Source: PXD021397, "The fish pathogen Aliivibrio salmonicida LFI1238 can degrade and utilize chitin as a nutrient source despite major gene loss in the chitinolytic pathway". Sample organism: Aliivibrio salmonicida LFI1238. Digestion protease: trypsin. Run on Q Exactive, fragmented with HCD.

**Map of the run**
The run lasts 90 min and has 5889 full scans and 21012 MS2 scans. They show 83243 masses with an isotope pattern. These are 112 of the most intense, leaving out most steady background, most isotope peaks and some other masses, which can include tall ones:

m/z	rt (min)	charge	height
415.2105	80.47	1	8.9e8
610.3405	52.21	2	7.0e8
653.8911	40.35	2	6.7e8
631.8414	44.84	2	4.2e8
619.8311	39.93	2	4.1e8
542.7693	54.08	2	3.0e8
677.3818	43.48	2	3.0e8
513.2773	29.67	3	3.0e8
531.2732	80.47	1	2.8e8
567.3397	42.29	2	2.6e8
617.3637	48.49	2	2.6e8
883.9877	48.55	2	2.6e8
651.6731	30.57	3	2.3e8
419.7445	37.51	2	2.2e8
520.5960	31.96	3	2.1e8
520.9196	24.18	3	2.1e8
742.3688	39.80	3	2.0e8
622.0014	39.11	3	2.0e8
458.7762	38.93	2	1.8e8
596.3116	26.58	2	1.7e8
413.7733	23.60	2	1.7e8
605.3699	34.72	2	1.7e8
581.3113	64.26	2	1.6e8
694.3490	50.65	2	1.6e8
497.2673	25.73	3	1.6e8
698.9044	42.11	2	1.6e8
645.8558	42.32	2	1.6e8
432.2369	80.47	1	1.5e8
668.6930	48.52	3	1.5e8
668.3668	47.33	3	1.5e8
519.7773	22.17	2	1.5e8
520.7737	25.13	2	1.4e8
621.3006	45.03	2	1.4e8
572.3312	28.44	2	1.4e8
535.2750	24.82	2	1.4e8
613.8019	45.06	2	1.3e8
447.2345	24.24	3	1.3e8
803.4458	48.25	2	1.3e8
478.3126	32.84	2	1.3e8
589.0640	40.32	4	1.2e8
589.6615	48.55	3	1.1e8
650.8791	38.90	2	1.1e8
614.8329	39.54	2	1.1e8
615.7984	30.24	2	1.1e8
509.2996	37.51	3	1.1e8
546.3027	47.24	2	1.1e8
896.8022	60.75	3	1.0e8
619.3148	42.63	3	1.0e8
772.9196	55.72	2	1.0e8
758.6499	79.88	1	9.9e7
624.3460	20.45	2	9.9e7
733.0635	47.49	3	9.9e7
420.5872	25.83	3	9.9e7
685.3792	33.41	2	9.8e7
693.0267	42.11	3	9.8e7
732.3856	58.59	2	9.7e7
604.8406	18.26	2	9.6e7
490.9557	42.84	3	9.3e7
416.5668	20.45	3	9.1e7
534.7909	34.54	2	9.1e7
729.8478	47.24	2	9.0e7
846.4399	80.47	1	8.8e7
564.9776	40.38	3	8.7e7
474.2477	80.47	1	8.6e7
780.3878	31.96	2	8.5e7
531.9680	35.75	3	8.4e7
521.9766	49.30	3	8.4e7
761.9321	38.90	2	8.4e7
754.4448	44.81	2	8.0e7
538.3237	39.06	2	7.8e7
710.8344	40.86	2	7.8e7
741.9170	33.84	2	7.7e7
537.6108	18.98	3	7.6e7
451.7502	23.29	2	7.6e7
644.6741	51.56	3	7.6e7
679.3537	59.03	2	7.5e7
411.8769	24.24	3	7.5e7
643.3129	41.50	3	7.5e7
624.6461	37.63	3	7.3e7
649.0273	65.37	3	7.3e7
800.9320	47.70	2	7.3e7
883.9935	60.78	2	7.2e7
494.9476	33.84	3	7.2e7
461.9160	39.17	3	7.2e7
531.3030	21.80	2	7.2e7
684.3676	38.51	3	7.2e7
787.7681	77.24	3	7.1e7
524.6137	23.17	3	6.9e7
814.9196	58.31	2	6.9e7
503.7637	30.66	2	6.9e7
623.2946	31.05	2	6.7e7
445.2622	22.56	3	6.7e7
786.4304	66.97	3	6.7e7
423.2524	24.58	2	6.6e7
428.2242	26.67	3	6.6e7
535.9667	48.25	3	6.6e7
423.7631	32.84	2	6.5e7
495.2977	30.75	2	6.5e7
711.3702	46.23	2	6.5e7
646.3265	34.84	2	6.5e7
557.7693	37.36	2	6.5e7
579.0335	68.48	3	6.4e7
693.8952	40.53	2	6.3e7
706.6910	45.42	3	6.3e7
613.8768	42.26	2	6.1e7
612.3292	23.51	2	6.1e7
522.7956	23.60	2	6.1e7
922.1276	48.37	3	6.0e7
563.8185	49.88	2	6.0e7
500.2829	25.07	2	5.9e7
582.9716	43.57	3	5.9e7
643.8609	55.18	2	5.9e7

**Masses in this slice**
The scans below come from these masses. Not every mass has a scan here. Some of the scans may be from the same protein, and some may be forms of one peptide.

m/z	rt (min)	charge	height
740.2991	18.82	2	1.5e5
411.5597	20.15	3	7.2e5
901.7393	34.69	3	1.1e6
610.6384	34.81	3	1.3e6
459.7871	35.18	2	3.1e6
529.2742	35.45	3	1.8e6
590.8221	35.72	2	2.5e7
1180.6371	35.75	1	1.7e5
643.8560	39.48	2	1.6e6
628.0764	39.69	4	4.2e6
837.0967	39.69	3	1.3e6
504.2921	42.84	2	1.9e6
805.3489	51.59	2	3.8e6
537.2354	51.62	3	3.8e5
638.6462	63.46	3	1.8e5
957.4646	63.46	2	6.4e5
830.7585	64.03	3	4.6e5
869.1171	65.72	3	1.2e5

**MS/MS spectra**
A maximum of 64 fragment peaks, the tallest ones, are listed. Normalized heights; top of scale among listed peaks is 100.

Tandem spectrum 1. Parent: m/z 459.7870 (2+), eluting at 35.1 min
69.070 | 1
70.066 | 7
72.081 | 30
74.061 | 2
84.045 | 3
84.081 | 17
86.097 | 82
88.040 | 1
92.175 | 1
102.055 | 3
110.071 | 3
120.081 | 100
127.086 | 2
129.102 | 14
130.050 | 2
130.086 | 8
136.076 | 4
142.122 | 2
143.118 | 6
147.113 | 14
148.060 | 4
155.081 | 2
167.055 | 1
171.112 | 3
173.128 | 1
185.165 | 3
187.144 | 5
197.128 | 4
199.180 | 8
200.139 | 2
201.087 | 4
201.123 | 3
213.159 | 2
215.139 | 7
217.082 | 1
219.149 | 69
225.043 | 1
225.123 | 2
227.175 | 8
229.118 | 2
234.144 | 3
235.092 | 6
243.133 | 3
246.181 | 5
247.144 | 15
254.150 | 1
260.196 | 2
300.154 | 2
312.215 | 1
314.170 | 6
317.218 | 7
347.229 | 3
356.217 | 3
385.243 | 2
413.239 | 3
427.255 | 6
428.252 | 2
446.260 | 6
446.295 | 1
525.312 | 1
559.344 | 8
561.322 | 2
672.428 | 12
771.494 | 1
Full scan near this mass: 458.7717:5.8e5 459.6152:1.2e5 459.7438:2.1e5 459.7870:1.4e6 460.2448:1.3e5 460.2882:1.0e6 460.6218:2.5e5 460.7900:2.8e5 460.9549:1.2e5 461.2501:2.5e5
Annotated peaks:
* 147.113 = y1
* 246.181 = y2
* 317.218 = y3
* 446.260 = y4
* 559.344 = y5
* 672.428 = y6
* 771.494 = y7
* 247.144 = b2
* 129.102 = y1-18
* 130.086 = y1-17
* 428.252 = y4-18
* 219.149 = a2
* 143.118 = internal AV-28
* 171.112 = internal AV
* 185.165 = internal VI-28
* 199.180 = internal IL-28
* 201.087 = internal EA
* 213.159 = internal VI
* 227.175 = internal IL
* 300.154 = internal EAV
* 314.170 = internal LEA
* 413.239 = internal LEAV
* 427.255 = internal ILEA
* 72.081 = imm. V
* 84.045 = imm. E-18
* 84.081 = imm. K-17
* 86.097 = imm. L/I
* 102.055 = imm. E
* 120.081 = imm. F
Top hit: FVILEAVK
Confidence in the match: near certain, 99%
From: Ribosomal RNA large subunit methyltransferase G (rlmG, B6EIC1)
Apparently also in the isolation window: ELIDVLSK, 2+, precursor 458.77. Ions: y2 234.144, b2 243.133, y3 347.229, b3 356.217, y4 446.295, y5 561.322

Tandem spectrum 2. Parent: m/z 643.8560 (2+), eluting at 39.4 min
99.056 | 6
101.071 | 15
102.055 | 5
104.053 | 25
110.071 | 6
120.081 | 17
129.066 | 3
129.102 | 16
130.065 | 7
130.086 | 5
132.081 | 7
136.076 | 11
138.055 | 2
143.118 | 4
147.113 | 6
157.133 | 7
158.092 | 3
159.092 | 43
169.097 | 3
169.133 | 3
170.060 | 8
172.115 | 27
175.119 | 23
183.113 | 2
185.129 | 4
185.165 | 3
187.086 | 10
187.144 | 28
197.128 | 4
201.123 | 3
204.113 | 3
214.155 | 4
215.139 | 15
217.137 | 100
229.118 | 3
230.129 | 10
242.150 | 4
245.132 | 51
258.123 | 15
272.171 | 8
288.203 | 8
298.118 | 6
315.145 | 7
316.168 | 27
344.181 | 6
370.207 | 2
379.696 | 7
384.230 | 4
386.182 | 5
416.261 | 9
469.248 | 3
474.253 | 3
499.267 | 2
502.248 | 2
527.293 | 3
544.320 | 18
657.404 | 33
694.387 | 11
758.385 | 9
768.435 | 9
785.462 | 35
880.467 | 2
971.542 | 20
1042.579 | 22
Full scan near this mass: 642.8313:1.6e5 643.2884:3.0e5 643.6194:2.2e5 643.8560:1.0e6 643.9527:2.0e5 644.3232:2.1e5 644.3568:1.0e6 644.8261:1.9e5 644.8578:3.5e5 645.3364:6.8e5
Annotated peaks:
* 175.119 = y1
* 288.203 = y2
* 416.261 = y3
* 544.320 = y4
* 657.404 = y5
* 785.462 = y6
* 971.542 = y7
* 1042.579 = y8
* 245.132 = b2
* 316.168 = b3
* 502.248 = b4
* 158.092 = y1-17
* 527.293 = y4-17
* 768.435 = y6-17
* 217.137 = a2
* 474.253 = a4
* 157.133 = internal LA-28
* 185.129 = internal LA
* 214.155 = internal QL-28
* 230.129 = internal AW-28
* 242.150 = internal QL
* 258.123 = internal AW
* 315.145 = internal WQ
* 370.207 = internal QLQ
* 386.182 = internal AWQ
* 499.267 = internal LAWQ
* 101.071 = imm. Q
* 104.053 = imm. M
* 159.092 = imm. W
Top hit: MLAWQLQQLR
Confidence in the match: near certain, 99%
From: Ribosomal RNA large subunit methyltransferase G (rlmG, B6EIC1)

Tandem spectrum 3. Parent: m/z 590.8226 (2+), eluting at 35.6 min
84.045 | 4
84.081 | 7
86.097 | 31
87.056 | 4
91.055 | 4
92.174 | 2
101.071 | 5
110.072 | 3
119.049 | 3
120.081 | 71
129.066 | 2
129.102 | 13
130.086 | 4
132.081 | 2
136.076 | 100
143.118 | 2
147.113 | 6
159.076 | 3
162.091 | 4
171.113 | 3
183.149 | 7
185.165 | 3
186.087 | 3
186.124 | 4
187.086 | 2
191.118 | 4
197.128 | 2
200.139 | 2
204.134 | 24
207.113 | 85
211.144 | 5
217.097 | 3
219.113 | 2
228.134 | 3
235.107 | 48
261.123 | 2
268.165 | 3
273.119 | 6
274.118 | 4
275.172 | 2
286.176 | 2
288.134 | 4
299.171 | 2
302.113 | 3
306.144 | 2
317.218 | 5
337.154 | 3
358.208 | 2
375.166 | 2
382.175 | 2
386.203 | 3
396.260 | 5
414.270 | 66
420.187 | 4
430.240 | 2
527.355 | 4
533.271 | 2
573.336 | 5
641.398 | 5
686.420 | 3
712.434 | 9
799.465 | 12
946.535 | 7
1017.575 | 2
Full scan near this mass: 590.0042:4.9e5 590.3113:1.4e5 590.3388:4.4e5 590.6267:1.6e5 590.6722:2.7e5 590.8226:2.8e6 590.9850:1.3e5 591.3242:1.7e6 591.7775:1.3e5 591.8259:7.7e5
Annotated peaks:
* 147.113 = y1
* 204.134 = y2
* 317.218 = y3
* 414.270 = y4
* 527.355 = y5
* 641.398 = y6
* 712.434 = y7
* 799.465 = y8
* 946.535 = y9
* 1017.575 = y10
* 235.107 = b2
* 382.175 = b3
* 129.102 = y1-18
* 130.086 = y1-17
* 186.124 = y2-18
* 396.260 = y4-18
* 217.097 = b2-18
* 207.113 = a2
* 143.118 = internal LG-28
* 159.076 = internal SA
* 171.113 = internal LG
* 183.149 = internal IP-28
* 186.087 = internal AN
* 191.118 = internal AF-28
* 200.139 = internal NI-28
* 211.144 = internal IP
* 219.113 = internal AF
* 228.134 = internal NI
* 268.165 = internal PLG
* 273.119 = internal SAN
* 288.134 = internal AFS-18
* 299.171 = internal ANI
* 306.144 = internal AFS
* 386.203 = internal SANI
* 420.187 = internal FSAN
* 84.081 = imm. K-17
* 86.097 = imm. L/I
* 87.056 = imm. N
* 120.081 = imm. F
* 136.076 = imm. Y
Top hit: YAFSANIPLGK
Confidence in the match: near certain, 99%
From: Outer membrane protein (VSAL_I1475, B6EL61)

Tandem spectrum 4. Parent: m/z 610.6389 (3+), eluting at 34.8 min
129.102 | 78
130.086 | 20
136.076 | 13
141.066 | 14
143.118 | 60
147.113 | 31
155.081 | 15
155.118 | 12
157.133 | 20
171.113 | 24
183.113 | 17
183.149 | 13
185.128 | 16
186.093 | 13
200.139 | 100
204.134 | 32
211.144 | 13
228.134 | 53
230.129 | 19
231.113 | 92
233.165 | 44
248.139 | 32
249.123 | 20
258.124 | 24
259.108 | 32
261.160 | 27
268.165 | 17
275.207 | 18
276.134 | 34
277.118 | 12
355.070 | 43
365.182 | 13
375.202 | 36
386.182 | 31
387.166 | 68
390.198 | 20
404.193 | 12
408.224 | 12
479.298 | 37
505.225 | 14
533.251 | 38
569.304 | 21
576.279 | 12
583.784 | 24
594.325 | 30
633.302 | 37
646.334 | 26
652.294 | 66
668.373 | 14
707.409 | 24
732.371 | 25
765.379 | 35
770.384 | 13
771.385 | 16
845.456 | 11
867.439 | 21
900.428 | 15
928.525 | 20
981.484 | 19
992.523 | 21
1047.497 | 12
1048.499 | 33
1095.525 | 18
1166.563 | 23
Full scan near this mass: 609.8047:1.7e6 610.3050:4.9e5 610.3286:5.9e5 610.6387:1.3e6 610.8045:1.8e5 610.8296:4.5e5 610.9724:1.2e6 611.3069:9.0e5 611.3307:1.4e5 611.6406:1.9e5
Annotated peaks:
* 147.113 = y1
* 275.207 = y2
* 479.298 = y4
* 594.325 = y5
* 707.409 = y6
* 867.439 = y7
* 981.484 = y8
* 1095.525 = y9
* 1166.563 = y10
* 583.784 = y10^2
* 276.134 = b2
* 404.193 = b3
* 129.102 = y1-18
* 130.086 = y1-17
* 258.124 = b2-18
* 259.108 = b2-17
* 386.182 = b3-18
* 387.166 = b3-17
* 533.251 = b4-18
* 646.334 = b5-18
* 248.139 = a2
Top hit: QFQFIANNC[+57.0215]LDGFKK
Confidence in the match: near certain, 99%
From: Ribosomal RNA large subunit methyltransferase G (rlmG, B6EIC1)

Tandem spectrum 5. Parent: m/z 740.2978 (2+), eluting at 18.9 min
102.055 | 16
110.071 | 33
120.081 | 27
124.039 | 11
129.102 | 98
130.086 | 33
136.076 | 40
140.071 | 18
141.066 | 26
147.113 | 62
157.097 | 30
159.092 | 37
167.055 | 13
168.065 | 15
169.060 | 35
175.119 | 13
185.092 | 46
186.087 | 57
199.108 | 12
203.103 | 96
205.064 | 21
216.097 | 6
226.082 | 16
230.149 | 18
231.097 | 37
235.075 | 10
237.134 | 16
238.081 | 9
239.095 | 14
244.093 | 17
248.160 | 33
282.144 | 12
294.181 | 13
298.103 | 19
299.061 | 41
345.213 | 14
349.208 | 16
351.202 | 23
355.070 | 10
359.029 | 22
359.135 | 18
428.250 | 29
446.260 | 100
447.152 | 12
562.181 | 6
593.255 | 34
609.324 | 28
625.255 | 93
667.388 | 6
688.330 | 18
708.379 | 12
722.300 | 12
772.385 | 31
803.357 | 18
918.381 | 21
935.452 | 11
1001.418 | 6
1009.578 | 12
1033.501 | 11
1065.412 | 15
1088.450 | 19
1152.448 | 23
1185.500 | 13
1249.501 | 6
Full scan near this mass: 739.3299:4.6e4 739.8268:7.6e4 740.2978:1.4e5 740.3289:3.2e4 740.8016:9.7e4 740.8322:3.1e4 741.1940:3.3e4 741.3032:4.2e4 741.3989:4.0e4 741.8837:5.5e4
Annotated peaks:
* 147.113 = y1
* 294.181 = y2
* 351.202 = y3
* 688.330 = y6
* 803.357 = y7
* 918.381 = y8
* 1065.412 = y9
* 1152.448 = y10
* 1249.501 = y11
* 625.255 = y11^2
* 231.097 = b2
* 129.102 = y1-18
* 130.086 = y1-17
* 1001.418 = y9-64
* 1088.450 = y10-64
* 1185.500 = y11-64
* 593.255 = y11-64^2
* 203.103 = a2
* 447.152 = internal PSM[+15.9949]D
* 562.181 = internal PSM[+15.9949]DD
* 102.055 = imm. E
* 120.081 = imm. F
* 136.076 = imm. Y
Top hit: TEPSM[+15.9949]DDSSYGFK
Confidence in the match: near certain, 99%
From: Outer membrane protein (VSAL_I1475, B6EL61)
Apparently also in the isolation window: ANENNYYYPTTK, 2+, precursor 739.33. Ions: b2 186.087, y2 248.160, y3 349.208, y4 446.260, y5 609.324, y6 772.385, y7 935.452

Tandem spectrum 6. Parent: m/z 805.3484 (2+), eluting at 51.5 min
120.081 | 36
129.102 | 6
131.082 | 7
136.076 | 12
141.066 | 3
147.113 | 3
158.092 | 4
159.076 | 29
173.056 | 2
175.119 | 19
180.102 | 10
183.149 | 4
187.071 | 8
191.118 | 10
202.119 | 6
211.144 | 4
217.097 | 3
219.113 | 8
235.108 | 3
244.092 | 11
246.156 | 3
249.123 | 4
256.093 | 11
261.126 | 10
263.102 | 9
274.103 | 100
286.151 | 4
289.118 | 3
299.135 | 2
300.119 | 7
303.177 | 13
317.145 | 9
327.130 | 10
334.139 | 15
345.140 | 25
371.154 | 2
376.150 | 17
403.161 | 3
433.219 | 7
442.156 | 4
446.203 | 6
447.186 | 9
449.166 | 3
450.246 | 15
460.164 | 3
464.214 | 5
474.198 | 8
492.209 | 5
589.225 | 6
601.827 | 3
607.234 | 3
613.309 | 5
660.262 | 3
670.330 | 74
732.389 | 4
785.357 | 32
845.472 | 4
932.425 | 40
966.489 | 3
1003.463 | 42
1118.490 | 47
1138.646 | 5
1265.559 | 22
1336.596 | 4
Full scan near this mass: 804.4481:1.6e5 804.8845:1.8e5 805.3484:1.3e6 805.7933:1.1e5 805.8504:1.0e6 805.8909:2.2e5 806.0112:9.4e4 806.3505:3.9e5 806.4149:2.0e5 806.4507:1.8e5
Annotated peaks:
* 175.119 = y1
* 246.156 = y2
* 303.177 = y3
* 450.246 = y4
* 613.309 = y5
* 670.330 = y6
* 785.357 = y7
* 932.425 = y8
* 1003.463 = y9
* 1118.490 = y10
* 1265.559 = y11
* 1336.596 = y12
* 159.076 = b2
* 274.103 = b3
* 345.140 = b4
* 492.209 = b5
* 607.234 = b6
* 158.092 = y1-17
* 286.151 = y3-17
* 433.219 = y4-17
* 141.066 = b2-18
* 256.093 = b3-18
* 327.130 = b4-18
* 474.198 = b5-18
* 589.225 = b6-18
* 660.262 = b7-18
* 131.082 = a2
* 317.145 = a4
* 464.214 = a5
* 173.056 = internal GD
* 187.071 = internal DA
* 191.118 = internal AF-28
* 219.113 = internal AF
* 235.108 = internal FD-28
* 244.092 = internal GDA
* 263.102 = internal FD
* 334.139 = internal DAF
* 449.166 = internal DAFD
* 120.081 = imm. F
* 136.076 = imm. Y
Top hit: TGDAFDAFDGYFGAR
Confidence in the match: near certain, 99%
From: Outer membrane protein (VSAL_I1475, B6EL61)

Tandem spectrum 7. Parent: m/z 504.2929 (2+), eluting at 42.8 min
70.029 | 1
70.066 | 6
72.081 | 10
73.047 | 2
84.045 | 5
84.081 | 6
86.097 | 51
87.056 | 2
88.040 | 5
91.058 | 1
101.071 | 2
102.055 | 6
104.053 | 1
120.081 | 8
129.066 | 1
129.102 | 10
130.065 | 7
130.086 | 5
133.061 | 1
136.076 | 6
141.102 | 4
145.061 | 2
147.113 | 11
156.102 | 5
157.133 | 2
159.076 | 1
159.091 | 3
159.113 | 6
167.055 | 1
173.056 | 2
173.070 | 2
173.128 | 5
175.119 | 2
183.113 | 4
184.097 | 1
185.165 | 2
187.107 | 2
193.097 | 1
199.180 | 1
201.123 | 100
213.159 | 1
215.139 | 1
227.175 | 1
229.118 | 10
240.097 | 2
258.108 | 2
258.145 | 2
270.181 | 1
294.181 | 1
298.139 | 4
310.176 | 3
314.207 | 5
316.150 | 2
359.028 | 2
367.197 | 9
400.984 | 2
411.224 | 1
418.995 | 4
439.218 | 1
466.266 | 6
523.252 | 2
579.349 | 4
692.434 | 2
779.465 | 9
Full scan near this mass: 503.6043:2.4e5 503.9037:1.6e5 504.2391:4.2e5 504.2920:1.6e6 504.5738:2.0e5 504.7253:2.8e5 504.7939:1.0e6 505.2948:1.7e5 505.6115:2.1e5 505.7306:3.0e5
Annotated peaks:
* 147.113 = y1
* 310.176 = y2
* 367.197 = y3
* 466.266 = y4
* 579.349 = y5
* 692.434 = y6
* 779.465 = y7
* 229.118 = b2
* 316.150 = b3
* 129.102 = y1-18
* 130.086 = y1-17
* 298.139 = b3-18
* 411.224 = b4-18
* 88.040 = a1
* 201.123 = a2
* 185.165 = internal LV-28
* 199.180 = internal LL-28
* 213.159 = internal LV
* 227.175 = internal LL
* 270.181 = internal LVG
* 314.207 = internal ISL
* 72.081 = imm. V
* 84.081 = imm. K-17
* 86.097 = imm. L/I
* 136.076 = imm. Y
Top hit: DISLLVGYK
Confidence in the match: near certain, 99%
From: Outer membrane protein (VSAL_I1475, B6EL61)

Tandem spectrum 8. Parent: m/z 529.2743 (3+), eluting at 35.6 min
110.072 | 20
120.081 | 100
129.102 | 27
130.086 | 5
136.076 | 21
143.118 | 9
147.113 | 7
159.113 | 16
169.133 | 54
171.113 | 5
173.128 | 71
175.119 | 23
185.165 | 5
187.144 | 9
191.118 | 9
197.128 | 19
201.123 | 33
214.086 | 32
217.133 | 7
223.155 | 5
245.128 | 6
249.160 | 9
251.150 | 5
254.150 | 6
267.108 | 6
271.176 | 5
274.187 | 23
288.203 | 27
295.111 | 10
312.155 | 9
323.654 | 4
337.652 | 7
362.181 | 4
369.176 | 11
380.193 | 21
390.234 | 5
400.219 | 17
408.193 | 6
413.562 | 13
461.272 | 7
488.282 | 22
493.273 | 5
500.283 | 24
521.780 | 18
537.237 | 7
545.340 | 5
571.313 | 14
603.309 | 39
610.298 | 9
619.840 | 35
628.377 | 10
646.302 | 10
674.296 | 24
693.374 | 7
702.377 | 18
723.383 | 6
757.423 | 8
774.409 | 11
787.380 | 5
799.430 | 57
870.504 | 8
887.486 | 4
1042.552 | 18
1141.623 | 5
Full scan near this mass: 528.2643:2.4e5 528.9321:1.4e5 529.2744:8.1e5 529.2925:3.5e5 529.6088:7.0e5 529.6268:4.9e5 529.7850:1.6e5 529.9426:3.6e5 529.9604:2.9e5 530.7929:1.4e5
Annotated peaks:
* 175.119 = y1
* 288.203 = y2
* 488.282 = y4
* 603.309 = y5
* 702.377 = y6
* 799.430 = y7
* 400.219 = y7^2
* 295.111 = b2
* 408.193 = b3
* 537.237 = b4
* 674.296 = b5
* 337.652 = b5^2
* 787.380 = b6
* 271.176 = y2-17
* 610.298 = b5-64
* 723.383 = b6-64
* 646.302 = a5
* 312.155 = internal PVD
* 362.181 = internal LEH-18
* 380.193 = internal LEH
* 493.273 = internal LEHI
* 110.072 = imm. H
* 120.081 = imm. F
Top hit: FM[+15.9949]LEHIPVDAELR
Confidence in the match: near certain, 99%
From: Ribosomal RNA large subunit methyltransferase G (rlmG, B6EIC1)
Apparently also in the isolation window: SLFPVGDLEKPEVR, 3+, precursor 529.29. Ions: b2 201.123, y2 274.187, y4 500.283, y5 628.377, y6 757.423, y7 870.504, y9 1042.552, y10 1141.623

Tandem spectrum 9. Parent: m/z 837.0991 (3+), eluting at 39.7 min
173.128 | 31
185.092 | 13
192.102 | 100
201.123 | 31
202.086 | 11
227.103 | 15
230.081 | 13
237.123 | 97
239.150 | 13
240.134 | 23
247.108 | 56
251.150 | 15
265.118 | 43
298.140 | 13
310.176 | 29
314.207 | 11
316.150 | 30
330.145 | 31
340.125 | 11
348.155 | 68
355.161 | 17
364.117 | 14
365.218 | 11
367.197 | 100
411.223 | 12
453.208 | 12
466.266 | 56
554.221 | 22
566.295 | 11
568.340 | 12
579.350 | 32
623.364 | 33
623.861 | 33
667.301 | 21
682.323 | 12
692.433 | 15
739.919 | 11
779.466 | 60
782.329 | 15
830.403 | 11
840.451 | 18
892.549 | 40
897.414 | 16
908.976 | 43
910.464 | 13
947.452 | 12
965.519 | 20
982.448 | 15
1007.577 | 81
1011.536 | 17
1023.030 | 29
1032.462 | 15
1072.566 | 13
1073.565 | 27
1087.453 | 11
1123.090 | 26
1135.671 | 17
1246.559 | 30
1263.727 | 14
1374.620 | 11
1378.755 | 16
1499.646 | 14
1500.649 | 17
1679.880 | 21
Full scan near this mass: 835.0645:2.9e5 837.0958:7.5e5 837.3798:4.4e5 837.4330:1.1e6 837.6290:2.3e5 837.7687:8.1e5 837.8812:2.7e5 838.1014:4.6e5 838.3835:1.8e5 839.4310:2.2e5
Relative to scan 7, the neutral mass is about 1501.70 Da heavier. Recurring here: that scan's y2, y3, y4, y5, y6 and y7.
Annotated peaks:
* 310.176 = y2
* 367.197 = y3
* 466.266 = y4
* 579.350 = y5
* 692.433 = y6
* 779.466 = y7
* 892.549 = y8
* 1007.577 = y9
* 1135.671 = y10
* 568.340 = y10^2
* 1263.727 = y11
* 1378.755 = y12
* 1679.880 = y15
* 840.451 = y15^2
* 908.976 = y16^2
* 965.519 = y17^2
* 1023.030 = y18^2
* 1072.566 = y19^2
* 1123.090 = y20^2
* 265.118 = b2
* 830.403 = b7
* 1032.462 = b9
* 1246.559 = b11
* 1374.620 = b12
* 623.364 = y11-18^2
* 623.861 = y11-17^2
* 247.108 = b2-18
* 348.155 = b3-18
* 237.123 = a2
* 173.128 = internal TV-28
* 201.123 = internal TV
* 251.150 = internal LH
* 298.140 = internal TVD-18
* 314.207 = internal ISL
* 316.150 = internal TVD
* 340.125 = internal HSD
* 453.208 = internal DLHS
Top hit: YTTVDLHSDVDQKDISLLVGYK
Confidence in the match: near certain, 99%
From: Outer membrane protein (VSAL_I1475, B6EL61)
Apparently also in the isolation window: AKDEADEQEAMATLNTKPEDGGFGSAMADAFK, 4+, precursor 837.13. Ions: y3 365.218, y6 682.323, y9 897.414, b10 1087.453, y15 1499.646

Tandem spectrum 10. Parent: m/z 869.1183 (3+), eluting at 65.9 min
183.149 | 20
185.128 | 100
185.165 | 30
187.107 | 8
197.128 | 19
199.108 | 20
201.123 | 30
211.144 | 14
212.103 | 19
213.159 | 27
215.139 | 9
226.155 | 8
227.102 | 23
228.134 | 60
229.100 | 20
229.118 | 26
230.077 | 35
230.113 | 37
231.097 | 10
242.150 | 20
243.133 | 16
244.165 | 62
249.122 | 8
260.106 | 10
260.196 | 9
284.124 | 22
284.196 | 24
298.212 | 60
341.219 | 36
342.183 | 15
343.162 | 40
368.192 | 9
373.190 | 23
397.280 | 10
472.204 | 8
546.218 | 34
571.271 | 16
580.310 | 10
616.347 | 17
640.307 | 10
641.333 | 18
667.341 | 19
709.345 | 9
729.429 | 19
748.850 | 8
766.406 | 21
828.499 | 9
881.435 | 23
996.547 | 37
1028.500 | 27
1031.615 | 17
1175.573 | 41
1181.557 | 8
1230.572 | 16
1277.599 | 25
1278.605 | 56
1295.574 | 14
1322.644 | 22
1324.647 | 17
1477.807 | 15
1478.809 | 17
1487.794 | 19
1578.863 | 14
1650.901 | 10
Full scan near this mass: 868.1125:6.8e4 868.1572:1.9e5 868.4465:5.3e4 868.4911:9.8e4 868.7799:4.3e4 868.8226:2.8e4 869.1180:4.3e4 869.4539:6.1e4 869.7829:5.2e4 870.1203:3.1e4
Annotated peaks:
* 244.165 = y2
* 616.347 = y5
* 729.429 = y6
* 828.499 = y7
* 228.134 = b2
* 341.219 = b3
* 226.155 = y2-18
Top hit: VQLISSTEEMPEGFDLVIMQIPK selected as M+1
Confidence in the match: very likely, 90%
From: Ribosomal RNA large subunit methyltransferase G (rlmG, B6EIC1)

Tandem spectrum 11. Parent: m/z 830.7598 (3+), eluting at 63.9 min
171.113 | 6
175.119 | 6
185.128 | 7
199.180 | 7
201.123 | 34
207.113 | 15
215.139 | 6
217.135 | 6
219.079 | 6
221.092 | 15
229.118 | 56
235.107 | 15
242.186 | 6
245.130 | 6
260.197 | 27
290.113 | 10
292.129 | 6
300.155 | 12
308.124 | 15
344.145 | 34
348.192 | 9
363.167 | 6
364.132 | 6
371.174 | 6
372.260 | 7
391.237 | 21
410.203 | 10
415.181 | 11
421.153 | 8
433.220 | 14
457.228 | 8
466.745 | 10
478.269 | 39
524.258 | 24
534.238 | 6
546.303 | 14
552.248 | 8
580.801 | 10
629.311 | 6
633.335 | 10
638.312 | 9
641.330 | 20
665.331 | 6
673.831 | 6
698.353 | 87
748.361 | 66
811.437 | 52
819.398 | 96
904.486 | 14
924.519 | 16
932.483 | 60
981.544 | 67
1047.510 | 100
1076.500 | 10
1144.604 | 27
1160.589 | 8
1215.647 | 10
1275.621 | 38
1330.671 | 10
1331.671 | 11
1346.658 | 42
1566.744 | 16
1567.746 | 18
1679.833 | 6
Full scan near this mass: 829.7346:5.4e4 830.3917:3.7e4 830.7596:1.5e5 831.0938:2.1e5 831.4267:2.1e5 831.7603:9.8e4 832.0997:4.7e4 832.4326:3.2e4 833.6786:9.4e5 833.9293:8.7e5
Annotated peaks:
* 260.197 = y2
* 391.237 = y3
* 478.269 = y4
* 641.330 = y5
* 698.353 = y6
* 811.437 = y7
* 924.519 = y8
* 981.544 = y9
* 1144.604 = y10
* 1215.647 = y11
* 1330.671 = y12
* 433.220 = b3
* 546.303 = b4
* 633.335 = b5
* 748.361 = b6
* 819.398 = b7
* 410.203 = b7^2
* 932.483 = b8
* 466.745 = b8^2
* 1047.510 = b9
* 524.258 = b9^2
* 1160.589 = b10
* 580.801 = b10^2
* 1275.621 = b11
* 638.312 = b11^2
* 1346.658 = b12
* 673.831 = b12^2
* 1566.744 = b14
* 1679.833 = b15
* 242.186 = y2-18
* 629.311 = b11-18^2
* 904.486 = a8
* 171.113 = internal GL
* 185.128 = internal AI
* 201.123 = internal LS
* 207.113 = internal AY-28
* 217.135 = internal ML-28
* 219.079 = internal SM
* 221.092 = internal YG
* 229.118 = internal ID
* 235.107 = internal AY
* 245.130 = internal ML
* 290.113 = internal GYS-18
* 292.129 = internal AYG
* 300.155 = internal DAI
* 308.124 = internal GYS
* 344.145 = internal DLD
* 415.181 = internal DAID
* 457.228 = internal IDLD
* 1331.671 = y12+i
* 1567.746 = b14+i
Top hit: RFELSDAIDLDAYGLIGYSMLK
Confidence in the match: near certain, 99%
From: Outer membrane protein (VSAL_I1475, B6EL61)

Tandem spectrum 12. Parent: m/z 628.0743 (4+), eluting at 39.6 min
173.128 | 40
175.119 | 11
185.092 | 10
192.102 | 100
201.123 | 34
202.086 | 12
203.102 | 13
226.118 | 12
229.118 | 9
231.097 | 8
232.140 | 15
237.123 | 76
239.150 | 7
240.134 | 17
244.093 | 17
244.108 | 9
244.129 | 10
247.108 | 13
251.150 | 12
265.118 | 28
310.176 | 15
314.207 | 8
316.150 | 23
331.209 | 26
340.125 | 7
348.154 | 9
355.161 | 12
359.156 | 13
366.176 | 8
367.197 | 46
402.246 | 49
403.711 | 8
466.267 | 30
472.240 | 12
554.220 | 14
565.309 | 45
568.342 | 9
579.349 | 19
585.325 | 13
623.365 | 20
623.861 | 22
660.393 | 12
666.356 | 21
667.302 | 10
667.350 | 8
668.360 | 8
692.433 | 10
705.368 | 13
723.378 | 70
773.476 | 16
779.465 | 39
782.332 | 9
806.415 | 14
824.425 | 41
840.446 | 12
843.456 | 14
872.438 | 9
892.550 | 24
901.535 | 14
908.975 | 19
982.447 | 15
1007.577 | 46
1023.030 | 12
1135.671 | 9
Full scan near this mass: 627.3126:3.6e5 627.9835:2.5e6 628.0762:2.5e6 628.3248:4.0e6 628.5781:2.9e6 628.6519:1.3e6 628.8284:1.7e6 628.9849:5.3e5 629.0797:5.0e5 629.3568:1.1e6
The same neutral mass as scan 9, at another charge and at about the same time. Recurring here: that scan's y7, y8, y9, y10, y10^2, y15^2, y16^2 and y18^2.
Annotated peaks:
* 310.176 = y2
* 367.197 = y3
* 466.267 = y4
* 579.349 = y5
* 692.433 = y6
* 779.465 = y7
* 892.550 = y8
* 1007.577 = y9
* 1135.671 = y10
* 568.342 = y10^2
* 840.446 = y15^2
* 908.975 = y16^2
* 1023.030 = y18^2
* 265.118 = b2
* 623.365 = y11-18^2
* 623.861 = y11-17^2
* 247.108 = b2-18
* 348.154 = b3-18
* 237.123 = a2
* 314.207 = internal ISL
* 316.150 = internal TVD
* 340.125 = internal HSD
* 366.176 = internal DLH
Top hit: YTTVDLHSDVDQKDISLLVGYK
Confidence in the match: near certain, 99%
From: Outer membrane protein (VSAL_I1475, B6EL61)

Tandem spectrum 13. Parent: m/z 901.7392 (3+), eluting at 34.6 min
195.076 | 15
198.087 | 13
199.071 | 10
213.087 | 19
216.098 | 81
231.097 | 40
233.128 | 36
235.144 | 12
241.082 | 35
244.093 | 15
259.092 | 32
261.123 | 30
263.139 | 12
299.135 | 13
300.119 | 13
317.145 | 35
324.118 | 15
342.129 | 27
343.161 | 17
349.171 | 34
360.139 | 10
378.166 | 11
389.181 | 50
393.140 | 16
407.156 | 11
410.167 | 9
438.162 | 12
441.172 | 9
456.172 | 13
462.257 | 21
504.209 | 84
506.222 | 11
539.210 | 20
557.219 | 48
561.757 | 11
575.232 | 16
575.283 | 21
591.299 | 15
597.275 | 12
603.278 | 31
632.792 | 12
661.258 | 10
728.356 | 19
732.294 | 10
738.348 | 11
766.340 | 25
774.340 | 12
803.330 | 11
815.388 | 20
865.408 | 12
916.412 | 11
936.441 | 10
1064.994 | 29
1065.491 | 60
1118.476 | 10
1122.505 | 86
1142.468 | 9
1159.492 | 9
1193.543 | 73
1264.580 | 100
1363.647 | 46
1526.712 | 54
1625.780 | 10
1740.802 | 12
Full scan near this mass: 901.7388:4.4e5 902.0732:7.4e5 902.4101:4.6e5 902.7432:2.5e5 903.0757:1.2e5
Annotated peaks:
* 349.171 = y3
* 462.257 = y4
* 591.299 = y5
* 728.356 = y6
* 815.388 = y7
* 1065.491 = y9
* 1122.505 = y10
* 561.757 = y10^2
* 1193.543 = y11
* 597.275 = y11^2
* 1264.580 = y12
* 632.792 = y12^2
* 1363.647 = y13
* 1526.712 = y14
* 1625.780 = y15
* 1740.802 = y16
* 1064.994 = y19^2
* 259.092 = b2
* 360.139 = b3
* 575.232 = b5
* 241.082 = b2-18
* 342.129 = b3-18
* 456.172 = b4-18
* 557.219 = b5-18
* 1159.492 = b10-18
* 231.097 = a2
* 198.087 = internal TN-18
* 216.098 = internal TN
* 233.128 = internal PY-28
* 235.144 = internal VY-28
* 244.093 = internal QD
* 261.123 = internal PY
* 263.139 = internal VY
* 299.135 = internal TNT-18
* 317.145 = internal TNT
* 343.161 = internal QDV
* 378.166 = internal DVY
* 389.181 = internal PYQ
* 407.156 = internal YQD
* 441.172 = internal SSHE
* 504.209 = internal PYQD
* 506.222 = internal YQDV
* 603.278 = internal PYQDV
* 766.340 = internal PYQDVY
Top hit: EETNTPYQDVYVAAGYSSHEISDK
Confidence in the match: near certain, 99%
From: Outer membrane protein (VSAL_I1475, B6EL61)

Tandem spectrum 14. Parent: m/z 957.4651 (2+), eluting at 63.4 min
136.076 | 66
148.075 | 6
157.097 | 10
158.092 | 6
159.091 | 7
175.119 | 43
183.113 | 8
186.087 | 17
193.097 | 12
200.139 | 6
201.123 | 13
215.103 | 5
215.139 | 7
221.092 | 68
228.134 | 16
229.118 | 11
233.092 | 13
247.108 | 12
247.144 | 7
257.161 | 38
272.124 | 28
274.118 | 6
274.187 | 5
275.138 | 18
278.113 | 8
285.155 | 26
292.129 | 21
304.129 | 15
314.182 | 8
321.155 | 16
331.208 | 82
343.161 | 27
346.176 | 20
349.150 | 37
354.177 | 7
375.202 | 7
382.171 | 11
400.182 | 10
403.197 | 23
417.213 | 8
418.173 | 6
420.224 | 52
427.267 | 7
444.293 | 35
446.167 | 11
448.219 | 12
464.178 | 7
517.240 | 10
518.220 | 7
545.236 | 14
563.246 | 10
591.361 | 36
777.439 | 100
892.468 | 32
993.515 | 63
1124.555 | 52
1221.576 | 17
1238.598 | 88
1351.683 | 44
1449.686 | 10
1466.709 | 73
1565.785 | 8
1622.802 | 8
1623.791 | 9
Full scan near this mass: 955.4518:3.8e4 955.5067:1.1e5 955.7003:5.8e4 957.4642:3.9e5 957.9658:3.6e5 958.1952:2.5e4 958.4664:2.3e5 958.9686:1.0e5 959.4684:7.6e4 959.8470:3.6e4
Annotated peaks:
* 175.119 = y1
* 274.187 = y2
* 331.208 = y3
* 444.293 = y4
* 591.361 = y5
* 777.439 = y6
* 892.468 = y7
* 993.515 = y8
* 1124.555 = y9
* 1238.598 = y10
* 1351.683 = y11
* 1466.709 = y12
* 1565.785 = y13
* 1622.802 = y14
* 221.092 = b2
* 292.129 = b3
* 349.150 = b4
* 448.219 = b5
* 563.246 = b6
* 158.092 = y1-17
* 257.161 = y2-17
* 314.182 = y3-17
* 427.267 = y4-17
* 1221.576 = y10-17
* 1449.686 = y12-17
* 274.118 = b3-18
* 545.236 = b6-18
* 193.097 = a2
* 321.155 = a4
* 420.224 = a5
* 157.097 = internal GV
* 186.087 = internal GAG
* 200.139 = internal LN-28
* 201.123 = internal DL-28
* 215.103 = internal VD
* 228.134 = internal LN
* 229.118 = internal DL
* 272.124 = internal GVD
* 285.155 = internal GAGV
* 343.161 = internal DLN
* 136.076 = imm. Y
* 159.091 = imm. W
Top hit: YGAGVDLNMTDWFIGVR
Confidence in the match: near certain, 99%
From: Outer membrane protein (VSAL_I1475, B6EL61)

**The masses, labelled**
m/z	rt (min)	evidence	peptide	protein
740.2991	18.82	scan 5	TEPSM[+15.9949]DDSSYGFK	Outer membrane protein (B6EL61)
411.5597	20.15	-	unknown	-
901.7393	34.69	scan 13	EETNTPYQDVYVAAGYSSHEISDK	Outer membrane protein (B6EL61)
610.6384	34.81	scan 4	QFQFIANNC[+57.0215]LDGFKK	rlmG
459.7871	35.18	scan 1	FVILEAVK	rlmG
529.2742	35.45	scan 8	FM[+15.9949]LEHIPVDAELR	rlmG
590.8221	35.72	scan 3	YAFSANIPLGK	Outer membrane protein (B6EL61)
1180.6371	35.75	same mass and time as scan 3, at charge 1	YAFSANIPLGK	Outer membrane protein (B6EL61)
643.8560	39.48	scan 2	MLAWQLQQLR	rlmG
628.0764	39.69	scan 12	YTTVDLHSDVDQKDISLLVGYK	Outer membrane protein (B6EL61)
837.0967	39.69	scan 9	YTTVDLHSDVDQKDISLLVGYK	Outer membrane protein (B6EL61)
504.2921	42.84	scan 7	DISLLVGYK	Outer membrane protein (B6EL61)
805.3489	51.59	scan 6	TGDAFDAFDGYFGAR	Outer membrane protein (B6EL61)
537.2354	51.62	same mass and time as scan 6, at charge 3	TGDAFDAFDGYFGAR	Outer membrane protein (B6EL61)
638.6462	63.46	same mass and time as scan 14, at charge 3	YGAGVDLNMTDWFIGVR	Outer membrane protein (B6EL61)
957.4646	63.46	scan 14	YGAGVDLNMTDWFIGVR	Outer membrane protein (B6EL61)
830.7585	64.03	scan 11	RFELSDAIDLDAYGLIGYSMLK	Outer membrane protein (B6EL61)
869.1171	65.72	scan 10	VQLISSTEEMPEGFDLVIMQIPK selected as M+1	rlmG

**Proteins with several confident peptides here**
- Scans 1, 2, 4, 8 and 10: 5 peptides of Ribosomal RNA large subunit methyltransferase G (rlmG, B6EIC1). These scans cover residues 96-118, 122-131, 221-233, 284-298 and 370-377 of its 382 residues.
- Scans 3, 5, 6, 7, 9, 11, 12, 13 and 14: 8 peptides of Outer membrane protein (VSAL_I1475, B6EL61). These scans cover residues 51-89 and 122-206 of its 212 residues.